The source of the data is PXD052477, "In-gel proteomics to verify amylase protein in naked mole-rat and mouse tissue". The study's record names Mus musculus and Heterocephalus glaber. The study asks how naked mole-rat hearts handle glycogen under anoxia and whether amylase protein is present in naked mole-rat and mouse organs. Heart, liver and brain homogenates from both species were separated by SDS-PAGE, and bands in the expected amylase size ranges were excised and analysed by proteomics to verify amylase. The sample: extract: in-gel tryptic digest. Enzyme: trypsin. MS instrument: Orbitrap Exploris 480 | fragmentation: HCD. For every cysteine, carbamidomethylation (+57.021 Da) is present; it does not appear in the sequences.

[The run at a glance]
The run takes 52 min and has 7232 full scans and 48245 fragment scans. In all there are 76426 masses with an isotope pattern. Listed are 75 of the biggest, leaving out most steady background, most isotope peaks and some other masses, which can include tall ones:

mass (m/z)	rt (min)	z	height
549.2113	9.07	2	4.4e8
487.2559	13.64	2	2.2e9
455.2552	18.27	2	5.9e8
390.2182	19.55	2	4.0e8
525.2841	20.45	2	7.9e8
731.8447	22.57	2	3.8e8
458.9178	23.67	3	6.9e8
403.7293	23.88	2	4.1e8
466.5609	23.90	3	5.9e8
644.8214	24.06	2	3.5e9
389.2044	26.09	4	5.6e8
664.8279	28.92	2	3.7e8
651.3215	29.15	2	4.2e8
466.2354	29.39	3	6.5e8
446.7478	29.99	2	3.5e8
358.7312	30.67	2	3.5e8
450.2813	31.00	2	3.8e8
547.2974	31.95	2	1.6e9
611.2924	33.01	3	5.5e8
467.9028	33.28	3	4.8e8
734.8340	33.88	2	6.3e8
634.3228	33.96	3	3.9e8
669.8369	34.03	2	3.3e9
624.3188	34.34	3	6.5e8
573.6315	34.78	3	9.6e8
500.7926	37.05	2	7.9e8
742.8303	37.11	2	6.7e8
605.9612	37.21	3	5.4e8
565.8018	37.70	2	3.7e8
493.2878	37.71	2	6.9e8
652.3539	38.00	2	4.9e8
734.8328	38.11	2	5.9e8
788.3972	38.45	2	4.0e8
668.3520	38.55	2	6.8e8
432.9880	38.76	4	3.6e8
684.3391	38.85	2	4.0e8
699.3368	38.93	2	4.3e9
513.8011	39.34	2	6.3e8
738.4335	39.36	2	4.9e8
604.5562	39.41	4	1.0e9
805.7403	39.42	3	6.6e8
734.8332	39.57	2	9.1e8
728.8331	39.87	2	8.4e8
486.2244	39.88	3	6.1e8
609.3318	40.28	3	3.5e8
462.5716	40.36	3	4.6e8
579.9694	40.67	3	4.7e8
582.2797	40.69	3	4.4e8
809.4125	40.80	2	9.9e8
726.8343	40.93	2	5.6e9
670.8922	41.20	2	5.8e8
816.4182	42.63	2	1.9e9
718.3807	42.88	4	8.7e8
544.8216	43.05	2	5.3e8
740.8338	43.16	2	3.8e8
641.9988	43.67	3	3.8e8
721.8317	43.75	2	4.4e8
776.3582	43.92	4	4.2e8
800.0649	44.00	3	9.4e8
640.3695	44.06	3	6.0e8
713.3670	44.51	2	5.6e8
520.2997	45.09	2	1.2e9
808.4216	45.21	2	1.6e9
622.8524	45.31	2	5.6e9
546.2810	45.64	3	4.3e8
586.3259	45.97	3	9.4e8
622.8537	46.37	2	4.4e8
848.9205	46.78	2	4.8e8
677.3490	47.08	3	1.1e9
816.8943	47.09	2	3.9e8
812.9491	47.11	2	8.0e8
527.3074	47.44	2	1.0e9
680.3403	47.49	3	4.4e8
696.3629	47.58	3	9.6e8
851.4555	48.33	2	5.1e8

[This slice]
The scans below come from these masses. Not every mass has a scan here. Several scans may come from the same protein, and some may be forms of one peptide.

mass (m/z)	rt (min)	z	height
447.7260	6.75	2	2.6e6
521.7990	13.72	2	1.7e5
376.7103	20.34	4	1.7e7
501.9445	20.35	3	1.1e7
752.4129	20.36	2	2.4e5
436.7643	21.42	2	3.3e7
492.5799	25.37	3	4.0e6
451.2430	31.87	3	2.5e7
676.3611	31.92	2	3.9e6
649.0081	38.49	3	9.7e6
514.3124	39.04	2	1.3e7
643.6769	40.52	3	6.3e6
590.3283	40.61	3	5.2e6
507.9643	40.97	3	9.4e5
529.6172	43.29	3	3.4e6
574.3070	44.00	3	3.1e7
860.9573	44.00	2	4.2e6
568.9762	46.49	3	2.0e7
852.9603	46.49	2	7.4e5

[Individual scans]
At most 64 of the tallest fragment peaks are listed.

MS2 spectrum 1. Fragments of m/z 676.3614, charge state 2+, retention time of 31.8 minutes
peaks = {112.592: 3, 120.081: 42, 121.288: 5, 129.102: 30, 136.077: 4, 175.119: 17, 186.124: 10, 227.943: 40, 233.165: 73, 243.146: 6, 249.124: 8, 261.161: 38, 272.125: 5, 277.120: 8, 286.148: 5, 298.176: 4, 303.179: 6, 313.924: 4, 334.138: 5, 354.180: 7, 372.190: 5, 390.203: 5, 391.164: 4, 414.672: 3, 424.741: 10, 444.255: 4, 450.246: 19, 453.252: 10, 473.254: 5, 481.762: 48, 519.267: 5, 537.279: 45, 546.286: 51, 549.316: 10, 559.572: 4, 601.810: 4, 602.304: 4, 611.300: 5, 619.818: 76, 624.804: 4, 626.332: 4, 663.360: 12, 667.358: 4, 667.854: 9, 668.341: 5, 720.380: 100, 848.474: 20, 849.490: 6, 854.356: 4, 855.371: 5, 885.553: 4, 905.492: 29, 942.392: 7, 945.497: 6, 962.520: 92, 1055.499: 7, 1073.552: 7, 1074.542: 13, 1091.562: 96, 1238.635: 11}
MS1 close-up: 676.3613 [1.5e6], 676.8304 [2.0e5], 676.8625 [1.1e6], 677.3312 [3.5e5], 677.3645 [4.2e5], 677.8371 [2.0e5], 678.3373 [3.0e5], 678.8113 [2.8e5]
Peptide: LFEGGKGNVFQR
Reliability: 99%
Other contenders: none in contention
Source protein: Rap1 GTPase-GDP dissociation stimulator 1 (Rap1gds1, A0AAX6PBJ7, Heterocephalus glaber)
Peaks accounted for: {"120.081": "F immonium", "175.119": "y1", "186.124": "int GK", "233.165": "a2", "243.146": "int GGK", "249.124": "int FE-CO", "261.161": "b2", "277.120": "int FE", "286.148": "y2-NH3", "303.179": "y2", "334.138": "int FEG", "372.190": "b3-H2O", "390.203": "b3", "391.164": "int FEGG", "424.741": "y7++", "450.246": "y3", "453.252": "y8++", "473.254": "y9-NH3++", "481.762": "y9++", "537.279": "y10-H2O++", "546.286": "y10++", "549.316": "y4", "611.300": "y11-NH3++", "619.818": "y11++", "663.360": "y5", "667.358": "parent-H2O++", "667.854": "parent-NH3++", "720.380": "y6", "848.474": "y7", "905.492": "y8", "945.497": "y9-NH3", "962.520": "y9", "1073.552": "y10-H2O", "1074.542": "y10-NH3", "1091.562": "y10", "1238.635": "y11"}

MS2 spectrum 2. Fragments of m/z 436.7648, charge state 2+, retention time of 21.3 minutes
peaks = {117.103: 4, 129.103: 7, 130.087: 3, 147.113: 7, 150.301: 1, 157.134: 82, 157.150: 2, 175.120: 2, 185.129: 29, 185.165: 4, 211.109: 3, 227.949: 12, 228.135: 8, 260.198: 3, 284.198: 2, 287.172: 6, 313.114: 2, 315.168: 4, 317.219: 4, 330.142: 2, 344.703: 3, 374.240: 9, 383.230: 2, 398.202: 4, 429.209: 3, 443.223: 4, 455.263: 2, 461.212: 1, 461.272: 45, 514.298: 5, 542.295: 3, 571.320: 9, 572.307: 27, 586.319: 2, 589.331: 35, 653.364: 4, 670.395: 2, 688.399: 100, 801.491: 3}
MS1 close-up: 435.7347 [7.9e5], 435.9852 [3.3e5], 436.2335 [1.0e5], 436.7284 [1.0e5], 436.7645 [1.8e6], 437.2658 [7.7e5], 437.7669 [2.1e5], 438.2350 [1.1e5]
Peptide: AIVQSGGIK
Reliability: 99%
Other contenders: none in contention
Source protein: Rap1 GTPase-GDP dissociation stimulator 1 (Rap1gds1, A0AAX6PBJ7, Heterocephalus glaber)
Peaks accounted for: {"129.103": "y1-H2O", "130.087": "y1-NH3", "147.113": "y1", "157.134": "a2", "185.129": "b2", "228.135": "int VQ", "260.198": "y2", "284.198": "b3", "315.168": "int VQS", "317.219": "y3", "330.142": "int QSGG", "344.703": "y7++", "374.240": "y4", "461.272": "y5", "571.320": "y6-H2O", "572.307": "y6-NH3", "589.331": "y6", "670.395": "y7-H2O", "688.399": "y7", "801.491": "y8"}

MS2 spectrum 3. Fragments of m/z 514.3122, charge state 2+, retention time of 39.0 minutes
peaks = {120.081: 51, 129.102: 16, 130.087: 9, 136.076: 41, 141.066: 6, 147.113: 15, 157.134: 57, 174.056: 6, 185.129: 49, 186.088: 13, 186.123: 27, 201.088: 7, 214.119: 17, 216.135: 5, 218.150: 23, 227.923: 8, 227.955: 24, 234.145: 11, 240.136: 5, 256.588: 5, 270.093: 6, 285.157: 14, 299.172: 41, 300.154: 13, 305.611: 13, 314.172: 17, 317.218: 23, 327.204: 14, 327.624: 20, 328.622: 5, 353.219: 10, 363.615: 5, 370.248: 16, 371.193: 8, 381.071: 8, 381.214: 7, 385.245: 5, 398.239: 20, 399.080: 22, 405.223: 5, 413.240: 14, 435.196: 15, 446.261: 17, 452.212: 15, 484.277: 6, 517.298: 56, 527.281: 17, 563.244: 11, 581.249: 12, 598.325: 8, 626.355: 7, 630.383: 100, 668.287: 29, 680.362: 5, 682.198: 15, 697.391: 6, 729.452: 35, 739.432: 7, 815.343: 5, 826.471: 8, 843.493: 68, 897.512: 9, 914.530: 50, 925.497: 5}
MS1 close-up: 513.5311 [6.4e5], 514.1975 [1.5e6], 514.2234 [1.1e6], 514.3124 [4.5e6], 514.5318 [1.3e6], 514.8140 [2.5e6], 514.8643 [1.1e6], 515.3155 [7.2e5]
Peptide: IANVIAEVAK
Reliability: 99%
Other contenders: none in contention
Source protein: Rap1 GTPase-GDP dissociation stimulator 1 (Rap1gds1, A0AAX6PBJ7, Heterocephalus glaber)
Peaks accounted for: {"129.102": "y1-H2O", "130.087": "y1-NH3", "147.113": "y1", "157.134": "a2", "185.129": "b2", "186.088": "int AN", "186.123": "int NV-CO", "201.088": "int AE", "214.119": "int NV", "218.150": "y2", "285.157": "int ANV", "299.172": "b3", "300.154": "int AEV", "314.172": "int IAE", "317.218": "y3", "327.204": "int NVI", "370.248": "a4", "371.193": "int AEVA", "381.214": "b4-NH3", "398.239": "b4", "413.240": "int VIAE", "446.261": "y4", "517.298": "y5", "630.383": "y6", "729.452": "y7", "826.471": "y8-NH3", "843.493": "y8", "897.512": "y9-NH3", "914.530": "y9"}

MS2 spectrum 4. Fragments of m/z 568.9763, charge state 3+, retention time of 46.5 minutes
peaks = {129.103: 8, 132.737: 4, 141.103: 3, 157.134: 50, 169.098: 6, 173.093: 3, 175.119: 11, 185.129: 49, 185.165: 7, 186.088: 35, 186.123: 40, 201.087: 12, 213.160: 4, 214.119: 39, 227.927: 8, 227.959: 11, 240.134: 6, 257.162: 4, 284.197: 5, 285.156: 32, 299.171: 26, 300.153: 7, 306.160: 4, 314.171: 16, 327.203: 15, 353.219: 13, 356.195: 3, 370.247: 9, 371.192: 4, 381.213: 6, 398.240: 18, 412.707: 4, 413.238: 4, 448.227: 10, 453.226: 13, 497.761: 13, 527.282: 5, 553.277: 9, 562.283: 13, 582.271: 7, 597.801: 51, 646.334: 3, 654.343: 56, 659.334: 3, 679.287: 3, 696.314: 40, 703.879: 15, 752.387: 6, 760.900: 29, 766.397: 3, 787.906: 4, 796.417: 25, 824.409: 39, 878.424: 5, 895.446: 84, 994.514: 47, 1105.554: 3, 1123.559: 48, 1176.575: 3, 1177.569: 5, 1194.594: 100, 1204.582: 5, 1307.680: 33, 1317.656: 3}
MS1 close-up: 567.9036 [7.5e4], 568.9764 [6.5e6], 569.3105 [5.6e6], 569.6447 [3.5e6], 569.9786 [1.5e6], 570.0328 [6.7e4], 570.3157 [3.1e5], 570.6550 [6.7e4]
Relative to scan 3, the neutral mass is about 677.30 Da heavier. The peaks in common include that scan's b2, b3 and b4. Moved by the same mass: that scan's y1 to 824.409 (y6 here), y2 to 895.446 (y7 here), y3 to 994.514 (y8 here), y4 to 1123.559 (y9 here), y5 to 1194.594 (y10 here).
Peptide: IANVIAEVAKNEFMR
Reliability: 99%
Other contenders: none in contention
Source protein: Rap1 GTPase-GDP dissociation stimulator 1 (Rap1gds1, A0AAX6PBJ7, Heterocephalus glaber)
Peaks accounted for: {"157.134": "a2", "173.093": "int AE-CO", "175.119": "y1", "185.129": "b2", "185.165": "int VI-CO", "186.088": "int AN", "186.123": "int NV-CO", "201.087": "int AE", "213.160": "int VI", "214.119": "int NV", "284.197": "int VIA", "285.156": "int ANV", "299.171": "b3", "300.153": "int AEV", "306.160": "y2", "314.171": "int IAE", "327.203": "int NVI", "370.247": "a4", "371.192": "int AEVA", "381.213": "b4-NH3", "398.240": "b4", "412.707": "y6++", "413.238": "int VIAE", "448.227": "y7++", "453.226": "y3", "497.761": "y8++", "553.277": "y9-H2O++", "562.283": "y9++", "582.271": "y4", "597.801": "y10++", "654.343": "y11++", "679.287": "y5-NH3", "696.314": "y5", "703.879": "y12++", "752.387": "y13-NH3++", "760.900": "y13++", "787.906": "y14-NH3++", "796.417": "y14++", "824.409": "y6", "878.424": "y7-NH3", "895.446": "y7", "994.514": "y8", "1105.554": "y9-H2O", "1123.559": "y9", "1176.575": "y10-H2O", "1177.569": "y10-NH3", "1194.594": "y10", "1307.680": "y11"}

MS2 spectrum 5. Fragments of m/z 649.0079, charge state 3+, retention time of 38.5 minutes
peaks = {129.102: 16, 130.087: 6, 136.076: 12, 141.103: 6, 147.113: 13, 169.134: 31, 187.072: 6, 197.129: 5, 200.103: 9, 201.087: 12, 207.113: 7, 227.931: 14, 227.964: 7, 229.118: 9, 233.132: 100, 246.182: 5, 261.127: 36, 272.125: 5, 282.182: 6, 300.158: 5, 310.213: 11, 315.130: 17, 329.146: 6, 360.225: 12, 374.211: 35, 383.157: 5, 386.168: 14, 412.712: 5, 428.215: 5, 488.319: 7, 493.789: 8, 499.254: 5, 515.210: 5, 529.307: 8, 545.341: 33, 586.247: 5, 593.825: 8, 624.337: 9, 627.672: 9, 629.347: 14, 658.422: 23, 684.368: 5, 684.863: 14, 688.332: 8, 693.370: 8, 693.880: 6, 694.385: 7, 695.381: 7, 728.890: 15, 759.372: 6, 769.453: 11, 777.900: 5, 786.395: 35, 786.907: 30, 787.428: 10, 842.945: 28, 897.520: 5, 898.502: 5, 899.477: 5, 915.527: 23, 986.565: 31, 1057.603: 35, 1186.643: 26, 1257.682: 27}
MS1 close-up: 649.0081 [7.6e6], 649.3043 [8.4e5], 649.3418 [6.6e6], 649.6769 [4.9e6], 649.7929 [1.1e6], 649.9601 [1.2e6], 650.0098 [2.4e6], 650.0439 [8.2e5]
Peptide: M(ox)LIDAQAEAAEQLGKNVK
Reliability: 99%
Other contenders: none in contention
Source protein: Rap1 GTPase-GDP dissociation stimulator 1 (Rap1gds1, A0AAX6PBJ7, Heterocephalus glaber)
Peaks accounted for: {"129.102": "y1-H2O", "130.087": "y1-NH3", "147.113": "y1", "187.072": "int DA", "197.129": "b2-CH4SO", "200.103": "int AQ", "201.087": "int AE", "229.118": "int ID", "233.132": "a2", "246.182": "y2", "261.127": "b2", "272.125": "int AEA", "300.158": "int IDA", "310.213": "b3-CH4SO", "315.130": "int DAQ", "329.146": "int QAE", "360.225": "y3", "374.211": "b3", "386.168": "int DAQA", "428.215": "int IDAQ", "488.319": "y4", "493.789": "y9++", "529.307": "y10++", "545.341": "y5", "593.825": "y11++", "624.337": "b6-CH4SO", "627.672": "parent-CH4SO+++", "629.347": "y12++", "658.422": "y6", "684.368": "y13-H2O++", "684.863": "y13-NH3++", "688.332": "b6", "693.370": "y13++", "728.890": "y14++", "759.372": "b7", "769.453": "y7-NH3", "777.900": "y15-NH3++", "786.395": "y15++", "842.945": "y16++", "897.520": "y8-H2O", "898.502": "y8-NH3", "915.527": "y8", "986.565": "y9", "1057.603": "y10", "1186.643": "y11", "1257.682": "y12"}

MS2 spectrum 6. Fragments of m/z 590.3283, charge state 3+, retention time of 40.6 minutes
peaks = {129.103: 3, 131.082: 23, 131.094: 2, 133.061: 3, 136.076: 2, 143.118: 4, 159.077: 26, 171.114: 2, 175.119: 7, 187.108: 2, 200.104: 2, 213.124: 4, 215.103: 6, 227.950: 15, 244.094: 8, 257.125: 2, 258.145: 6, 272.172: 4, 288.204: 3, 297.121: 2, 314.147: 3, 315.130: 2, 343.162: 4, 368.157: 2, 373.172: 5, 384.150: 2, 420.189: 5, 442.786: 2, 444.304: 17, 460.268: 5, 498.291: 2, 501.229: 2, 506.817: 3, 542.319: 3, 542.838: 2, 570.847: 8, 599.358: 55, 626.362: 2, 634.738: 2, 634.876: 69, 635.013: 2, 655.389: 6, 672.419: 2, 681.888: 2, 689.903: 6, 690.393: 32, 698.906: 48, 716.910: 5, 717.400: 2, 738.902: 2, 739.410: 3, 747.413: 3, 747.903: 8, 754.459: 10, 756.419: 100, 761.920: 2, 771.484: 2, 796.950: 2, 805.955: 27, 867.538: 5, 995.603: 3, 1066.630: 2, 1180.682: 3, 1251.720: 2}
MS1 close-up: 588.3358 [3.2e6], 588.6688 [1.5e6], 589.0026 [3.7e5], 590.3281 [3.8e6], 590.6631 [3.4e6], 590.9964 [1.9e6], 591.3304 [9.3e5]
Peptide: SAVDQAGGAQIVIDRLR
Reliability: 99%
Other contenders: none in contention
Source protein: Rap1 GTPase-GDP dissociation stimulator 1 (Rap1gds1, A0AAX6PBJ7, Heterocephalus glaber)
Peaks accounted for: {"131.082": "a2", "143.118": "int AV-CO", "159.077": "b2", "171.114": "int AV", "175.119": "y1", "187.108": "int VD-CO", "200.104": "int QA", "215.103": "int VD", "244.094": "int DQ", "257.125": "int QAG", "258.145": "b3", "288.204": "y2", "314.147": "int QAGG", "315.130": "int DQA", "343.162": "int VDQ", "373.172": "b4", "442.786": "y7++", "444.304": "y3", "501.229": "b5", "506.817": "y8++", "570.847": "y10++", "599.358": "y11++", "626.362": "y12-NH3++", "634.876": "y12++", "655.389": "y5-NH3", "672.419": "y5", "689.903": "y13-H2O++", "690.393": "y13-NH3++", "698.906": "y13++", "747.413": "y14-H2O++", "747.903": "y14-NH3++", "754.459": "y6-NH3", "756.419": "y14++", "771.484": "y6", "796.950": "y15-H2O++", "805.955": "y15++", "867.538": "y7-NH3", "995.603": "y8-NH3", "1066.630": "y9-NH3", "1180.682": "y11-NH3", "1251.720": "y12-NH3"}

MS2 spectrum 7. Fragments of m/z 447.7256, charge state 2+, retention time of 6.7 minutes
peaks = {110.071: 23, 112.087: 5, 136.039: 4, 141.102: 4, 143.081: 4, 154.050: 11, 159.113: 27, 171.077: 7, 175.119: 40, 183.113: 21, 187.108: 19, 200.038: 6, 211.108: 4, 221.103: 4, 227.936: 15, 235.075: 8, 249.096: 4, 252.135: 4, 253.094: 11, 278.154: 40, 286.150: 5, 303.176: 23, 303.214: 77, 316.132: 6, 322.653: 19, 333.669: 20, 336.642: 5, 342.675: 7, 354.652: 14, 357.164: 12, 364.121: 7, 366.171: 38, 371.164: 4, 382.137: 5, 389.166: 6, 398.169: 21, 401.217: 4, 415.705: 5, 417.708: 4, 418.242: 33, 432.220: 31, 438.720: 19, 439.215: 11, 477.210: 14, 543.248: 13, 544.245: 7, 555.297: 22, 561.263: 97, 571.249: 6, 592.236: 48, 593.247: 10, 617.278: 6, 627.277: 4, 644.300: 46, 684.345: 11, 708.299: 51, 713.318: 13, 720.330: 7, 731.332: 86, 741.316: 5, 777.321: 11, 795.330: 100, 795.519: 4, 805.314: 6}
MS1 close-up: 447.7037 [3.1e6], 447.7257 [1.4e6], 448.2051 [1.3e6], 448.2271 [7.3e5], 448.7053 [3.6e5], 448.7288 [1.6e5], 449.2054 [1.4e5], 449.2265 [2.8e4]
Peptide: (pyro)-QVEHDKR
Reliability: 98%
Other contenders: none in contention
Source protein: Rap1 GTPase-GDP dissociation stimulator 1 (Rap1gds1, A0AAX6PBJ7, Heterocephalus glaber)
Peaks accounted for: {"110.071": "H immonium", "112.087": "R-NH3 immonium", "175.119": "y1", "183.113": "a2", "211.108": "b2", "278.154": "y4++", "303.214": "y2", "333.669": "y5-H2O++", "342.675": "y5++", "382.137": "int EHD", "401.217": "y3-NH3", "418.242": "y3", "438.720": "parent-H2O++", "439.215": "parent-NH3++", "477.210": "b4", "555.297": "y4", "592.236": "b5", "684.345": "y5", "720.330": "b6"}
Likely co-fragmented peptide: VSM(ox)EEQR (2+), giving b2 187.108, y2 303.176, y3 432.220, y4 561.263, y5 708.299, y6 795.330

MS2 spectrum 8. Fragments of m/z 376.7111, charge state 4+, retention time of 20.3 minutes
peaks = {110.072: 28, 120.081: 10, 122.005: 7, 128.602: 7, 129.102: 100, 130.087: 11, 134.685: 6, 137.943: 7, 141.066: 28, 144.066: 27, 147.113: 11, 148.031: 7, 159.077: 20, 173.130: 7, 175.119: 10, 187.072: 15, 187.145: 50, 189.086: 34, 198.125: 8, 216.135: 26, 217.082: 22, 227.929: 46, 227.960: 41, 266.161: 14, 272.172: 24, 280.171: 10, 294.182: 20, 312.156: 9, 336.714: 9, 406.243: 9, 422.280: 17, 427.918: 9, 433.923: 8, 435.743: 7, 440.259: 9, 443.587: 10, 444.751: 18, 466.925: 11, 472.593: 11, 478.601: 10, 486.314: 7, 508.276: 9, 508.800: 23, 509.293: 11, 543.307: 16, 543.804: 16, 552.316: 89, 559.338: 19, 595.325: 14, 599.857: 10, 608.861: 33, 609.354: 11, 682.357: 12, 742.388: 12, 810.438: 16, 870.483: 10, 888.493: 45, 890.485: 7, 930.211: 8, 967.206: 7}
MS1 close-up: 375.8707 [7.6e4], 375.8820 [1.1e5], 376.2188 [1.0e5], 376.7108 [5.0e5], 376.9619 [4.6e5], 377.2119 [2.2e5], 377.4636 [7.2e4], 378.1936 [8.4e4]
Peptide: ADTISKSELHKFK
Reliability: 99%
Other contenders: none in contention
Source protein: Septin-8 (Septin8, Q8CHH9, Mus musculus)
Peaks accounted for: {"110.072": "H immonium", "120.081": "F immonium", "129.102": "y1-H2O", "130.087": "y1-NH3", "147.113": "y1", "159.077": "a2", "187.072": "b2", "189.086": "int DT-CO", "198.125": "int SK-H2O", "216.135": "int SK", "217.082": "int DT", "266.161": "int HK", "280.171": "y4++", "294.182": "y2", "336.714": "y5++", "406.243": "y10+++", "422.280": "y3", "435.743": "y7-H2O++", "444.751": "y7++", "508.800": "y8++", "543.307": "y9-H2O++", "543.804": "y9-NH3++", "552.316": "y9++", "559.338": "y4", "599.857": "y10-H2O++", "608.861": "y10++", "870.483": "y7-H2O", "888.493": "y7"}

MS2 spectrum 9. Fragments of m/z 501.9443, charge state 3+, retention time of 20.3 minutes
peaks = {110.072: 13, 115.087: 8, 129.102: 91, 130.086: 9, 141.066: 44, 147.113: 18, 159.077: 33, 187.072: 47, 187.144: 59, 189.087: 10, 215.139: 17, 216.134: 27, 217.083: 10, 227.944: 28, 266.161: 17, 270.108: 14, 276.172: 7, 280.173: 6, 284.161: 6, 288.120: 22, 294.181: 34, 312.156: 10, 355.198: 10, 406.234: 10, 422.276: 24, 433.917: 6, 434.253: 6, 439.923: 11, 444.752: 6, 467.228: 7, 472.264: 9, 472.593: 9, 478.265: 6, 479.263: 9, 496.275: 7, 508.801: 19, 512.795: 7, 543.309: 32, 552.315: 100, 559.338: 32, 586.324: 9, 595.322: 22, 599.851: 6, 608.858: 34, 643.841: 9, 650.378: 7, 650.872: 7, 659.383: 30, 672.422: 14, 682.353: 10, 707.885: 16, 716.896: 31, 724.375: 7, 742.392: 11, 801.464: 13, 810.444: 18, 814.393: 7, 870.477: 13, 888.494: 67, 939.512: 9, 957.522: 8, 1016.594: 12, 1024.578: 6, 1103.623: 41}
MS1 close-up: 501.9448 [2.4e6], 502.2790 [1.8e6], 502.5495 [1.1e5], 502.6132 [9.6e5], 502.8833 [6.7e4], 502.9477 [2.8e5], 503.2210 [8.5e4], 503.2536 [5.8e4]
The same neutral mass as scan 8, at another charge and at about the same time. Shared peaks include scan 8's y3, y4, y4++, y7, y7++, y8++, y9++ and y10++.
Peptide: ADTISKSELHKFK
Reliability: 99%
Other contenders: none in contention
Source protein: Septin-8 (Septin8, Q8CHH9, Mus musculus)
Peaks accounted for: {"110.072": "H immonium", "129.102": "y1-H2O", "130.086": "y1-NH3", "147.113": "y1", "159.077": "a2", "187.072": "b2", "187.144": "int TI-CO", "189.087": "int DT-CO", "215.139": "int TI", "216.134": "int SK", "217.083": "int DT", "266.161": "int HK", "270.108": "b3-H2O", "276.172": "y2-H2O", "280.173": "y4++", "288.120": "b3", "294.181": "y2", "422.276": "y3", "439.923": "y11+++", "444.752": "y7++", "467.228": "int SELH", "478.265": "y12+++", "496.275": "parent-NH3+++", "508.801": "y8++", "543.309": "y9-H2O++", "552.315": "y9++", "559.338": "y4", "599.851": "y10-H2O++", "608.858": "y10++", "650.378": "y11-H2O++", "650.872": "y11-NH3++", "659.383": "y11++", "672.422": "y5", "707.885": "y12-H2O++", "716.896": "y12++", "801.464": "y6", "814.393": "b8-H2O", "870.477": "y7-H2O", "888.494": "y7", "1016.594": "y8", "1103.623": "y9"}

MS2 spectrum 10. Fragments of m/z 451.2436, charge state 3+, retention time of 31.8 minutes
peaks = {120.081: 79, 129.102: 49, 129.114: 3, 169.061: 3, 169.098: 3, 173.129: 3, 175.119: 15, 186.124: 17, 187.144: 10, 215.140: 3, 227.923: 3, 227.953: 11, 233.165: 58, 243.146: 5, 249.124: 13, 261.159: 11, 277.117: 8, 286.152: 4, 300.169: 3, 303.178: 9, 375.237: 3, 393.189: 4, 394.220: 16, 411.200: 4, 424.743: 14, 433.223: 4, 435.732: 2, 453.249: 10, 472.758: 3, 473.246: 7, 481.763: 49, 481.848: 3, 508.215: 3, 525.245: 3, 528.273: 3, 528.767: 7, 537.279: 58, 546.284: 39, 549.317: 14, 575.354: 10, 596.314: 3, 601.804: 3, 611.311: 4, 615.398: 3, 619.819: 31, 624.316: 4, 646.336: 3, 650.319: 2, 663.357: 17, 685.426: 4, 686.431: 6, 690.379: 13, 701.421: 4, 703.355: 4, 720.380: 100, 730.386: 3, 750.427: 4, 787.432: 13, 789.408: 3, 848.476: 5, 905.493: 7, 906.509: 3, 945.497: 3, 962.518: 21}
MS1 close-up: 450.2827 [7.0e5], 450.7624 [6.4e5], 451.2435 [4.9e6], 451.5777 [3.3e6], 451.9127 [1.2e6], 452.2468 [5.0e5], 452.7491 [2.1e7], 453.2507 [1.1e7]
The same neutral mass as scan 1, in a different charge state and at about the same time. Shared peaks include scan 1's y7, y7++, y8, y8++, y9, y9++, y10++ and y11++.
Peptide: LFEGGKGNVFQR
Reliability: 99%
Other contenders: none in contention
Source protein: Rap1 GTPase-GDP dissociation stimulator 1 (Rap1gds1, A0AAX6PBJ7, Heterocephalus glaber)
Peaks accounted for: {"120.081": "F immonium", "129.114": "R immonium", "175.119": "y1", "186.124": "int GK", "233.165": "a2", "243.146": "int GGK", "249.124": "int FE-CO", "261.159": "b2", "277.117": "int FE", "286.152": "y2-NH3", "300.169": "int KGN", "303.178": "y2", "424.743": "y7++", "433.223": "y3-NH3", "453.249": "y8++", "473.246": "y9-NH3++", "481.763": "y9++", "537.279": "y10-H2O++", "546.284": "y10++", "549.317": "y4", "611.311": "y11-NH3++", "619.819": "y11++", "646.336": "y5-NH3", "663.357": "y5", "703.355": "y6-NH3", "720.380": "y6", "848.476": "y7", "905.493": "y8", "945.497": "y9-NH3", "962.518": "y9"}

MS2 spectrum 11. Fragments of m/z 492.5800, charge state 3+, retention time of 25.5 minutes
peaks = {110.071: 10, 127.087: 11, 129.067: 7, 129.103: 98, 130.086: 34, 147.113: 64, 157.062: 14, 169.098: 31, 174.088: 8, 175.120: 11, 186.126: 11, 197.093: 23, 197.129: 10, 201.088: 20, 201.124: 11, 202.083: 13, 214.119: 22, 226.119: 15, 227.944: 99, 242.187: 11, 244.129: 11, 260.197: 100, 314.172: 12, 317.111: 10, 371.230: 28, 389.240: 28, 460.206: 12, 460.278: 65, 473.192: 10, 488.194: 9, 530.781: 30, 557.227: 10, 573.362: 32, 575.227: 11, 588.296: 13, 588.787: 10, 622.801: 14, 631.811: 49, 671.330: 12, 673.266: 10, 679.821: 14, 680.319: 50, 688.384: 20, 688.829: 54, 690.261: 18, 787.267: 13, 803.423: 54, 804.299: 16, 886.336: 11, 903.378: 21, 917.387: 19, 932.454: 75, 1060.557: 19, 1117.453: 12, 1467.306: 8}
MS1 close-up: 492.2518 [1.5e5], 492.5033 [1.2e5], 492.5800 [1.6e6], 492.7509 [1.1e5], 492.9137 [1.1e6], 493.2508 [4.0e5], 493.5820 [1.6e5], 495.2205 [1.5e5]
Peptide: VNSDKEDDIAELK
Reliability: 99%
Other contenders: none in contention
Source protein: Rap1 GTPase-GDP dissociation stimulator 1 (Rap1gds1, A0AAX6PBJ7, Heterocephalus glaber)
Peaks accounted for: {"129.103": "y1-H2O", "130.086": "y1-NH3", "147.113": "y1", "174.088": "int NS-CO", "186.126": "a2", "197.093": "b2-NH3", "201.088": "int AE", "202.083": "int NS", "214.119": "b2", "242.187": "y2-H2O", "244.129": "int DK", "260.197": "y2", "314.172": "int IAE", "317.111": "int NSD", "371.230": "y3-H2O", "389.240": "y3", "460.206": "int SDKE", "460.278": "y4", "473.192": "int EDDI", "530.781": "y9++", "573.362": "y5", "588.296": "y10++", "622.801": "y11-H2O++", "631.811": "y11++", "679.821": "y12-H2O++", "680.319": "y12-NH3++", "688.384": "y6", "688.829": "y12++", "803.423": "y7", "886.336": "b8-NH3", "903.378": "b8", "932.454": "y8", "1060.557": "y9"}

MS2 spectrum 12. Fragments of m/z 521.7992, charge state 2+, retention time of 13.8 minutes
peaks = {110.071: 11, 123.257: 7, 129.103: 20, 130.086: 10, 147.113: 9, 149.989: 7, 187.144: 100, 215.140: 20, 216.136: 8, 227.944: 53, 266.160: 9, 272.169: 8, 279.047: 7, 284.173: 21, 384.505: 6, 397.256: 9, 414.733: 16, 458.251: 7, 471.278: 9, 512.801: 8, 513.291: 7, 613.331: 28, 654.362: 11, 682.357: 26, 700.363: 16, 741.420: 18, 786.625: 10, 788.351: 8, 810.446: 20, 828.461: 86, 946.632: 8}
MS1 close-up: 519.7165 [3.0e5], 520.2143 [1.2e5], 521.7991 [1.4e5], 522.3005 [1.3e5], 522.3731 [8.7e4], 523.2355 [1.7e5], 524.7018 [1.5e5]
Peptide: TISKSELHK
Reliability: 99%
Other contenders: none in contention
Source protein: Septin-8 (Septin8, Q8CHH9, Mus musculus)
Peaks accounted for: {"110.071": "H immonium", "129.103": "y1-H2O", "130.086": "y1-NH3", "147.113": "y1", "187.144": "a2", "215.140": "b2", "216.136": "int SK", "266.160": "y2-H2O", "284.173": "y2", "397.256": "y3", "414.733": "y7++", "471.278": "y8++", "513.291": "parent-NH3++", "613.331": "y5", "741.420": "y6", "810.446": "y7-H2O", "828.461": "y7"}

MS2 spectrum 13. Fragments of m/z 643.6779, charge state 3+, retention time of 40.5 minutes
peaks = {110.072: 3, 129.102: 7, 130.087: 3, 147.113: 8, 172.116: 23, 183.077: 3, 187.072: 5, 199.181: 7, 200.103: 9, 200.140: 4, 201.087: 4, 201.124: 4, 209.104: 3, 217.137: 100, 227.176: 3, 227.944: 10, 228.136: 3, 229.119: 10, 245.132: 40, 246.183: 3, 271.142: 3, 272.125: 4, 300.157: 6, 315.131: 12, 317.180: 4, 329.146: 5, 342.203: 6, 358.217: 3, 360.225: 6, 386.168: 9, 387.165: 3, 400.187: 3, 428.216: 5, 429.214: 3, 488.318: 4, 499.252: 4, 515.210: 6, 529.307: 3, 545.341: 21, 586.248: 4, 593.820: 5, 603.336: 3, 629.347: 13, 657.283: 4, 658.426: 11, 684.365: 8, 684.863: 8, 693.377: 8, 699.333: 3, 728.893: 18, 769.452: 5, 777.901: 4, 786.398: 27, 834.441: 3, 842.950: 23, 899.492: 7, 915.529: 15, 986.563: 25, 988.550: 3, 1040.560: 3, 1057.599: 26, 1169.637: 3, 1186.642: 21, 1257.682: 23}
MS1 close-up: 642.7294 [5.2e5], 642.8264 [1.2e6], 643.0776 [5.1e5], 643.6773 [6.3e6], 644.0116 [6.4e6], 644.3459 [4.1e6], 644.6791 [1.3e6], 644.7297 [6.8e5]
Relative to scan 5, the neutral mass is about 15.99 Da lighter. Recurring here: that scan's y11, y11++, y12, y12++, y13++, y14++, y15++ and y16++. Shifted by that mass: that scan's b2 to 245.132, b3 to 358.217.
Peptide: MLIDAQAEAAEQLGKNVK
Reliability: 99%
Other contenders: none in contention
Source protein: Rap1 GTPase-GDP dissociation stimulator 1 (Rap1gds1, A0AAX6PBJ7, Heterocephalus glaber)
Peaks accounted for: {"129.102": "y1-H2O", "130.087": "y1-NH3", "147.113": "y1", "183.077": "int AE-H2O", "187.072": "int DA", "199.181": "int LI-CO", "200.103": "int AQ", "201.087": "int AE", "201.124": "int ID-CO", "217.137": "a2", "227.176": "int LI", "229.119": "int ID", "245.132": "b2", "246.183": "y2", "271.142": "int AQA", "272.125": "int AEA", "300.157": "int IDA", "315.131": "int DAQ", "329.146": "int QAE", "342.203": "int LID", "358.217": "b3", "360.225": "y3", "386.168": "int DAQA", "428.216": "int IDAQ", "488.318": "y4", "529.307": "y10++", "545.341": "y5", "593.820": "y11++", "629.347": "y12++", "658.426": "y6", "684.365": "y13-H2O++", "684.863": "y13-NH3++", "693.377": "y13++", "728.893": "y14++", "769.452": "y7-NH3", "777.901": "y15-NH3++", "786.398": "y15++", "834.441": "y16-NH3++", "842.950": "y16++", "899.492": "y17++", "915.529": "y8", "986.563": "y9", "1057.599": "y10", "1186.642": "y11", "1257.682": "y12"}

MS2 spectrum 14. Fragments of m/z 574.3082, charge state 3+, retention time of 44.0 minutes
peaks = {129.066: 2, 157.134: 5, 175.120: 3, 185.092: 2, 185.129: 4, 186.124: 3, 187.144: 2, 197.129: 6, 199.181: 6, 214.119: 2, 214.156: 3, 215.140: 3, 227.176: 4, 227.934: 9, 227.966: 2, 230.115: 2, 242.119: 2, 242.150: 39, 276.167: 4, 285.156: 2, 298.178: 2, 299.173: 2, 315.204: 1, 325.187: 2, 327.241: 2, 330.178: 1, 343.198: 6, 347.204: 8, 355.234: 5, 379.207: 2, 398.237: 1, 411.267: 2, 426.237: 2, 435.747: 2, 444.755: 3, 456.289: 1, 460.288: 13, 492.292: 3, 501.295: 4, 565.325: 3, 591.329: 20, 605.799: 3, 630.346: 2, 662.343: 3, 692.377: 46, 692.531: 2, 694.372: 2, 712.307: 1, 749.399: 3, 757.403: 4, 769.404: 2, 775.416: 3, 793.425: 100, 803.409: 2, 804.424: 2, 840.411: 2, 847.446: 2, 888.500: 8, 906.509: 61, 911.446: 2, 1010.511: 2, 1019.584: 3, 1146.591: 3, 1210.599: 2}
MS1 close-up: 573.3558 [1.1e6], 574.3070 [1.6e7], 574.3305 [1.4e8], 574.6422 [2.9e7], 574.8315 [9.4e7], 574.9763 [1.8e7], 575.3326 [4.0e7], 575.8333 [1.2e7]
Against scan 4, this peptide measures about 16.00 Da heavier. Shared peaks include scan 4's b2, b3, b4 and y1. Moved by the same mass: that scan's y5 to 712.307, y6 to 840.411, y7 to 911.446, y8 to 1010.511, y10 to 1210.599.
Peptide: IANVIAEVAKNEFM(ox)R
Reliability: 90%
Other contenders: none in contention
Source protein: Rap1 GTPase-GDP dissociation stimulator 1 (Rap1gds1, A0AAX6PBJ7, Heterocephalus glaber)
Peaks accounted for: {"157.134": "a2", "175.120": "y1", "185.129": "b2", "299.173": "b3", "398.237": "b4", "605.799": "y10++", "630.346": "y11-CH4SO++", "662.343": "y11++", "694.372": "b7-NH3", "712.307": "y5", "804.424": "y14++", "840.411": "y6", "847.446": "y7-CH4SO", "911.446": "y7", "1010.511": "y8", "1146.591": "y10-CH4SO", "1210.599": "y10"}
Likely co-fragmented peptide: GAILTTMLATR (2+), giving b2 129.066, b3 242.150, y2 276.167, y3 347.204, b4 355.234, y4 460.288, y5 591.329, y6 692.377, y7 793.425, y8 906.509

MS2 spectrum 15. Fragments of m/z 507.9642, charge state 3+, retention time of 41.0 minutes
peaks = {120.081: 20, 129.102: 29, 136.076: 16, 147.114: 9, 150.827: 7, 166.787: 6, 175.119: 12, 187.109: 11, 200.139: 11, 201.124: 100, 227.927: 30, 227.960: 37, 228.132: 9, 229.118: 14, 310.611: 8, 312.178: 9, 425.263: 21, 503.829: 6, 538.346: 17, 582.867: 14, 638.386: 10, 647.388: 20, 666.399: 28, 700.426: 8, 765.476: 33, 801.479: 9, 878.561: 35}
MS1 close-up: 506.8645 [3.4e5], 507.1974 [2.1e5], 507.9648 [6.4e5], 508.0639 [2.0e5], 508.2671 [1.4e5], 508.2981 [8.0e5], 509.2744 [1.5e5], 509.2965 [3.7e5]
Peptide: DLESAKLVQILHR
Reliability: 99%
Other contenders: none in contention
Source protein: Rap1 GTPase-GDP dissociation stimulator 1 (Rap1gds1, A0AAX6PBJ7, Heterocephalus glaber)
Peaks accounted for: {"175.119": "y1", "200.139": "int AK", "201.124": "a2", "228.132": "int VQ", "229.118": "b2", "312.178": "y2", "425.263": "y3", "503.829": "y8++", "538.346": "y4", "582.867": "y10++", "638.386": "y11-H2O++", "647.388": "y11++", "666.399": "y5", "765.476": "y6", "878.561": "y7"}

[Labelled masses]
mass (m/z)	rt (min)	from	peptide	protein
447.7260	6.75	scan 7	(pyro)-QVEHDKR	Rap1gds1
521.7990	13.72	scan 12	TISKSELHK	Septin8
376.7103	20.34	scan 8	ADTISKSELHKFK	Septin8
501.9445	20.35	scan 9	ADTISKSELHKFK	Septin8
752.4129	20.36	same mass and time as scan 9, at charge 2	ADTISKSELHKFK	Septin8
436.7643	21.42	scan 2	AIVQSGGIK	Rap1gds1
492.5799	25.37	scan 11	VNSDKEDDIAELK	Rap1gds1
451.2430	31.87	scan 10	LFEGGKGNVFQR	Rap1gds1
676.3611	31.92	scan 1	LFEGGKGNVFQR	Rap1gds1
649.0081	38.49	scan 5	M(ox)LIDAQAEAAEQLGKNVK	Rap1gds1
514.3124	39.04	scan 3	IANVIAEVAK	Rap1gds1
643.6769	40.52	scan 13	MLIDAQAEAAEQLGKNVK	Rap1gds1
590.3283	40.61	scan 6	SAVDQAGGAQIVIDRLR	Rap1gds1
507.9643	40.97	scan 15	DLESAKLVQILHR	Rap1gds1
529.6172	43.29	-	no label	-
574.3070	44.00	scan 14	IANVIAEVAKNEFM(ox)R	Rap1gds1
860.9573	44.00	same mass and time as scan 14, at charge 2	IANVIAEVAKNEFM(ox)R	Rap1gds1
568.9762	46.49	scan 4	IANVIAEVAKNEFMR	Rap1gds1
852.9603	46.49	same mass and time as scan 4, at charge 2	IANVIAEVAKNEFMR	Rap1gds1

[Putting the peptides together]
- Scans 1, 2, 3, 4, 5, 6, 7, 10, 11, 13, 14 and 15: 9 peptides of Rap1 GTPase-GDP dissociation stimulator 1 (Rap1gds1, A0AAX6PBJ7, Heterocephalus glaber). These scans cover residues 68-82, 125-141, 235-241, 278-290, 309-320, 428-445, 485-493 and 528-540 of its 607 residues.
- Scans 8, 9 and 12: 2 peptides of Septin-8 (Septin8, Q8CHH9, Mus musculus). These scans cover residues 188-200 of its 429 residues.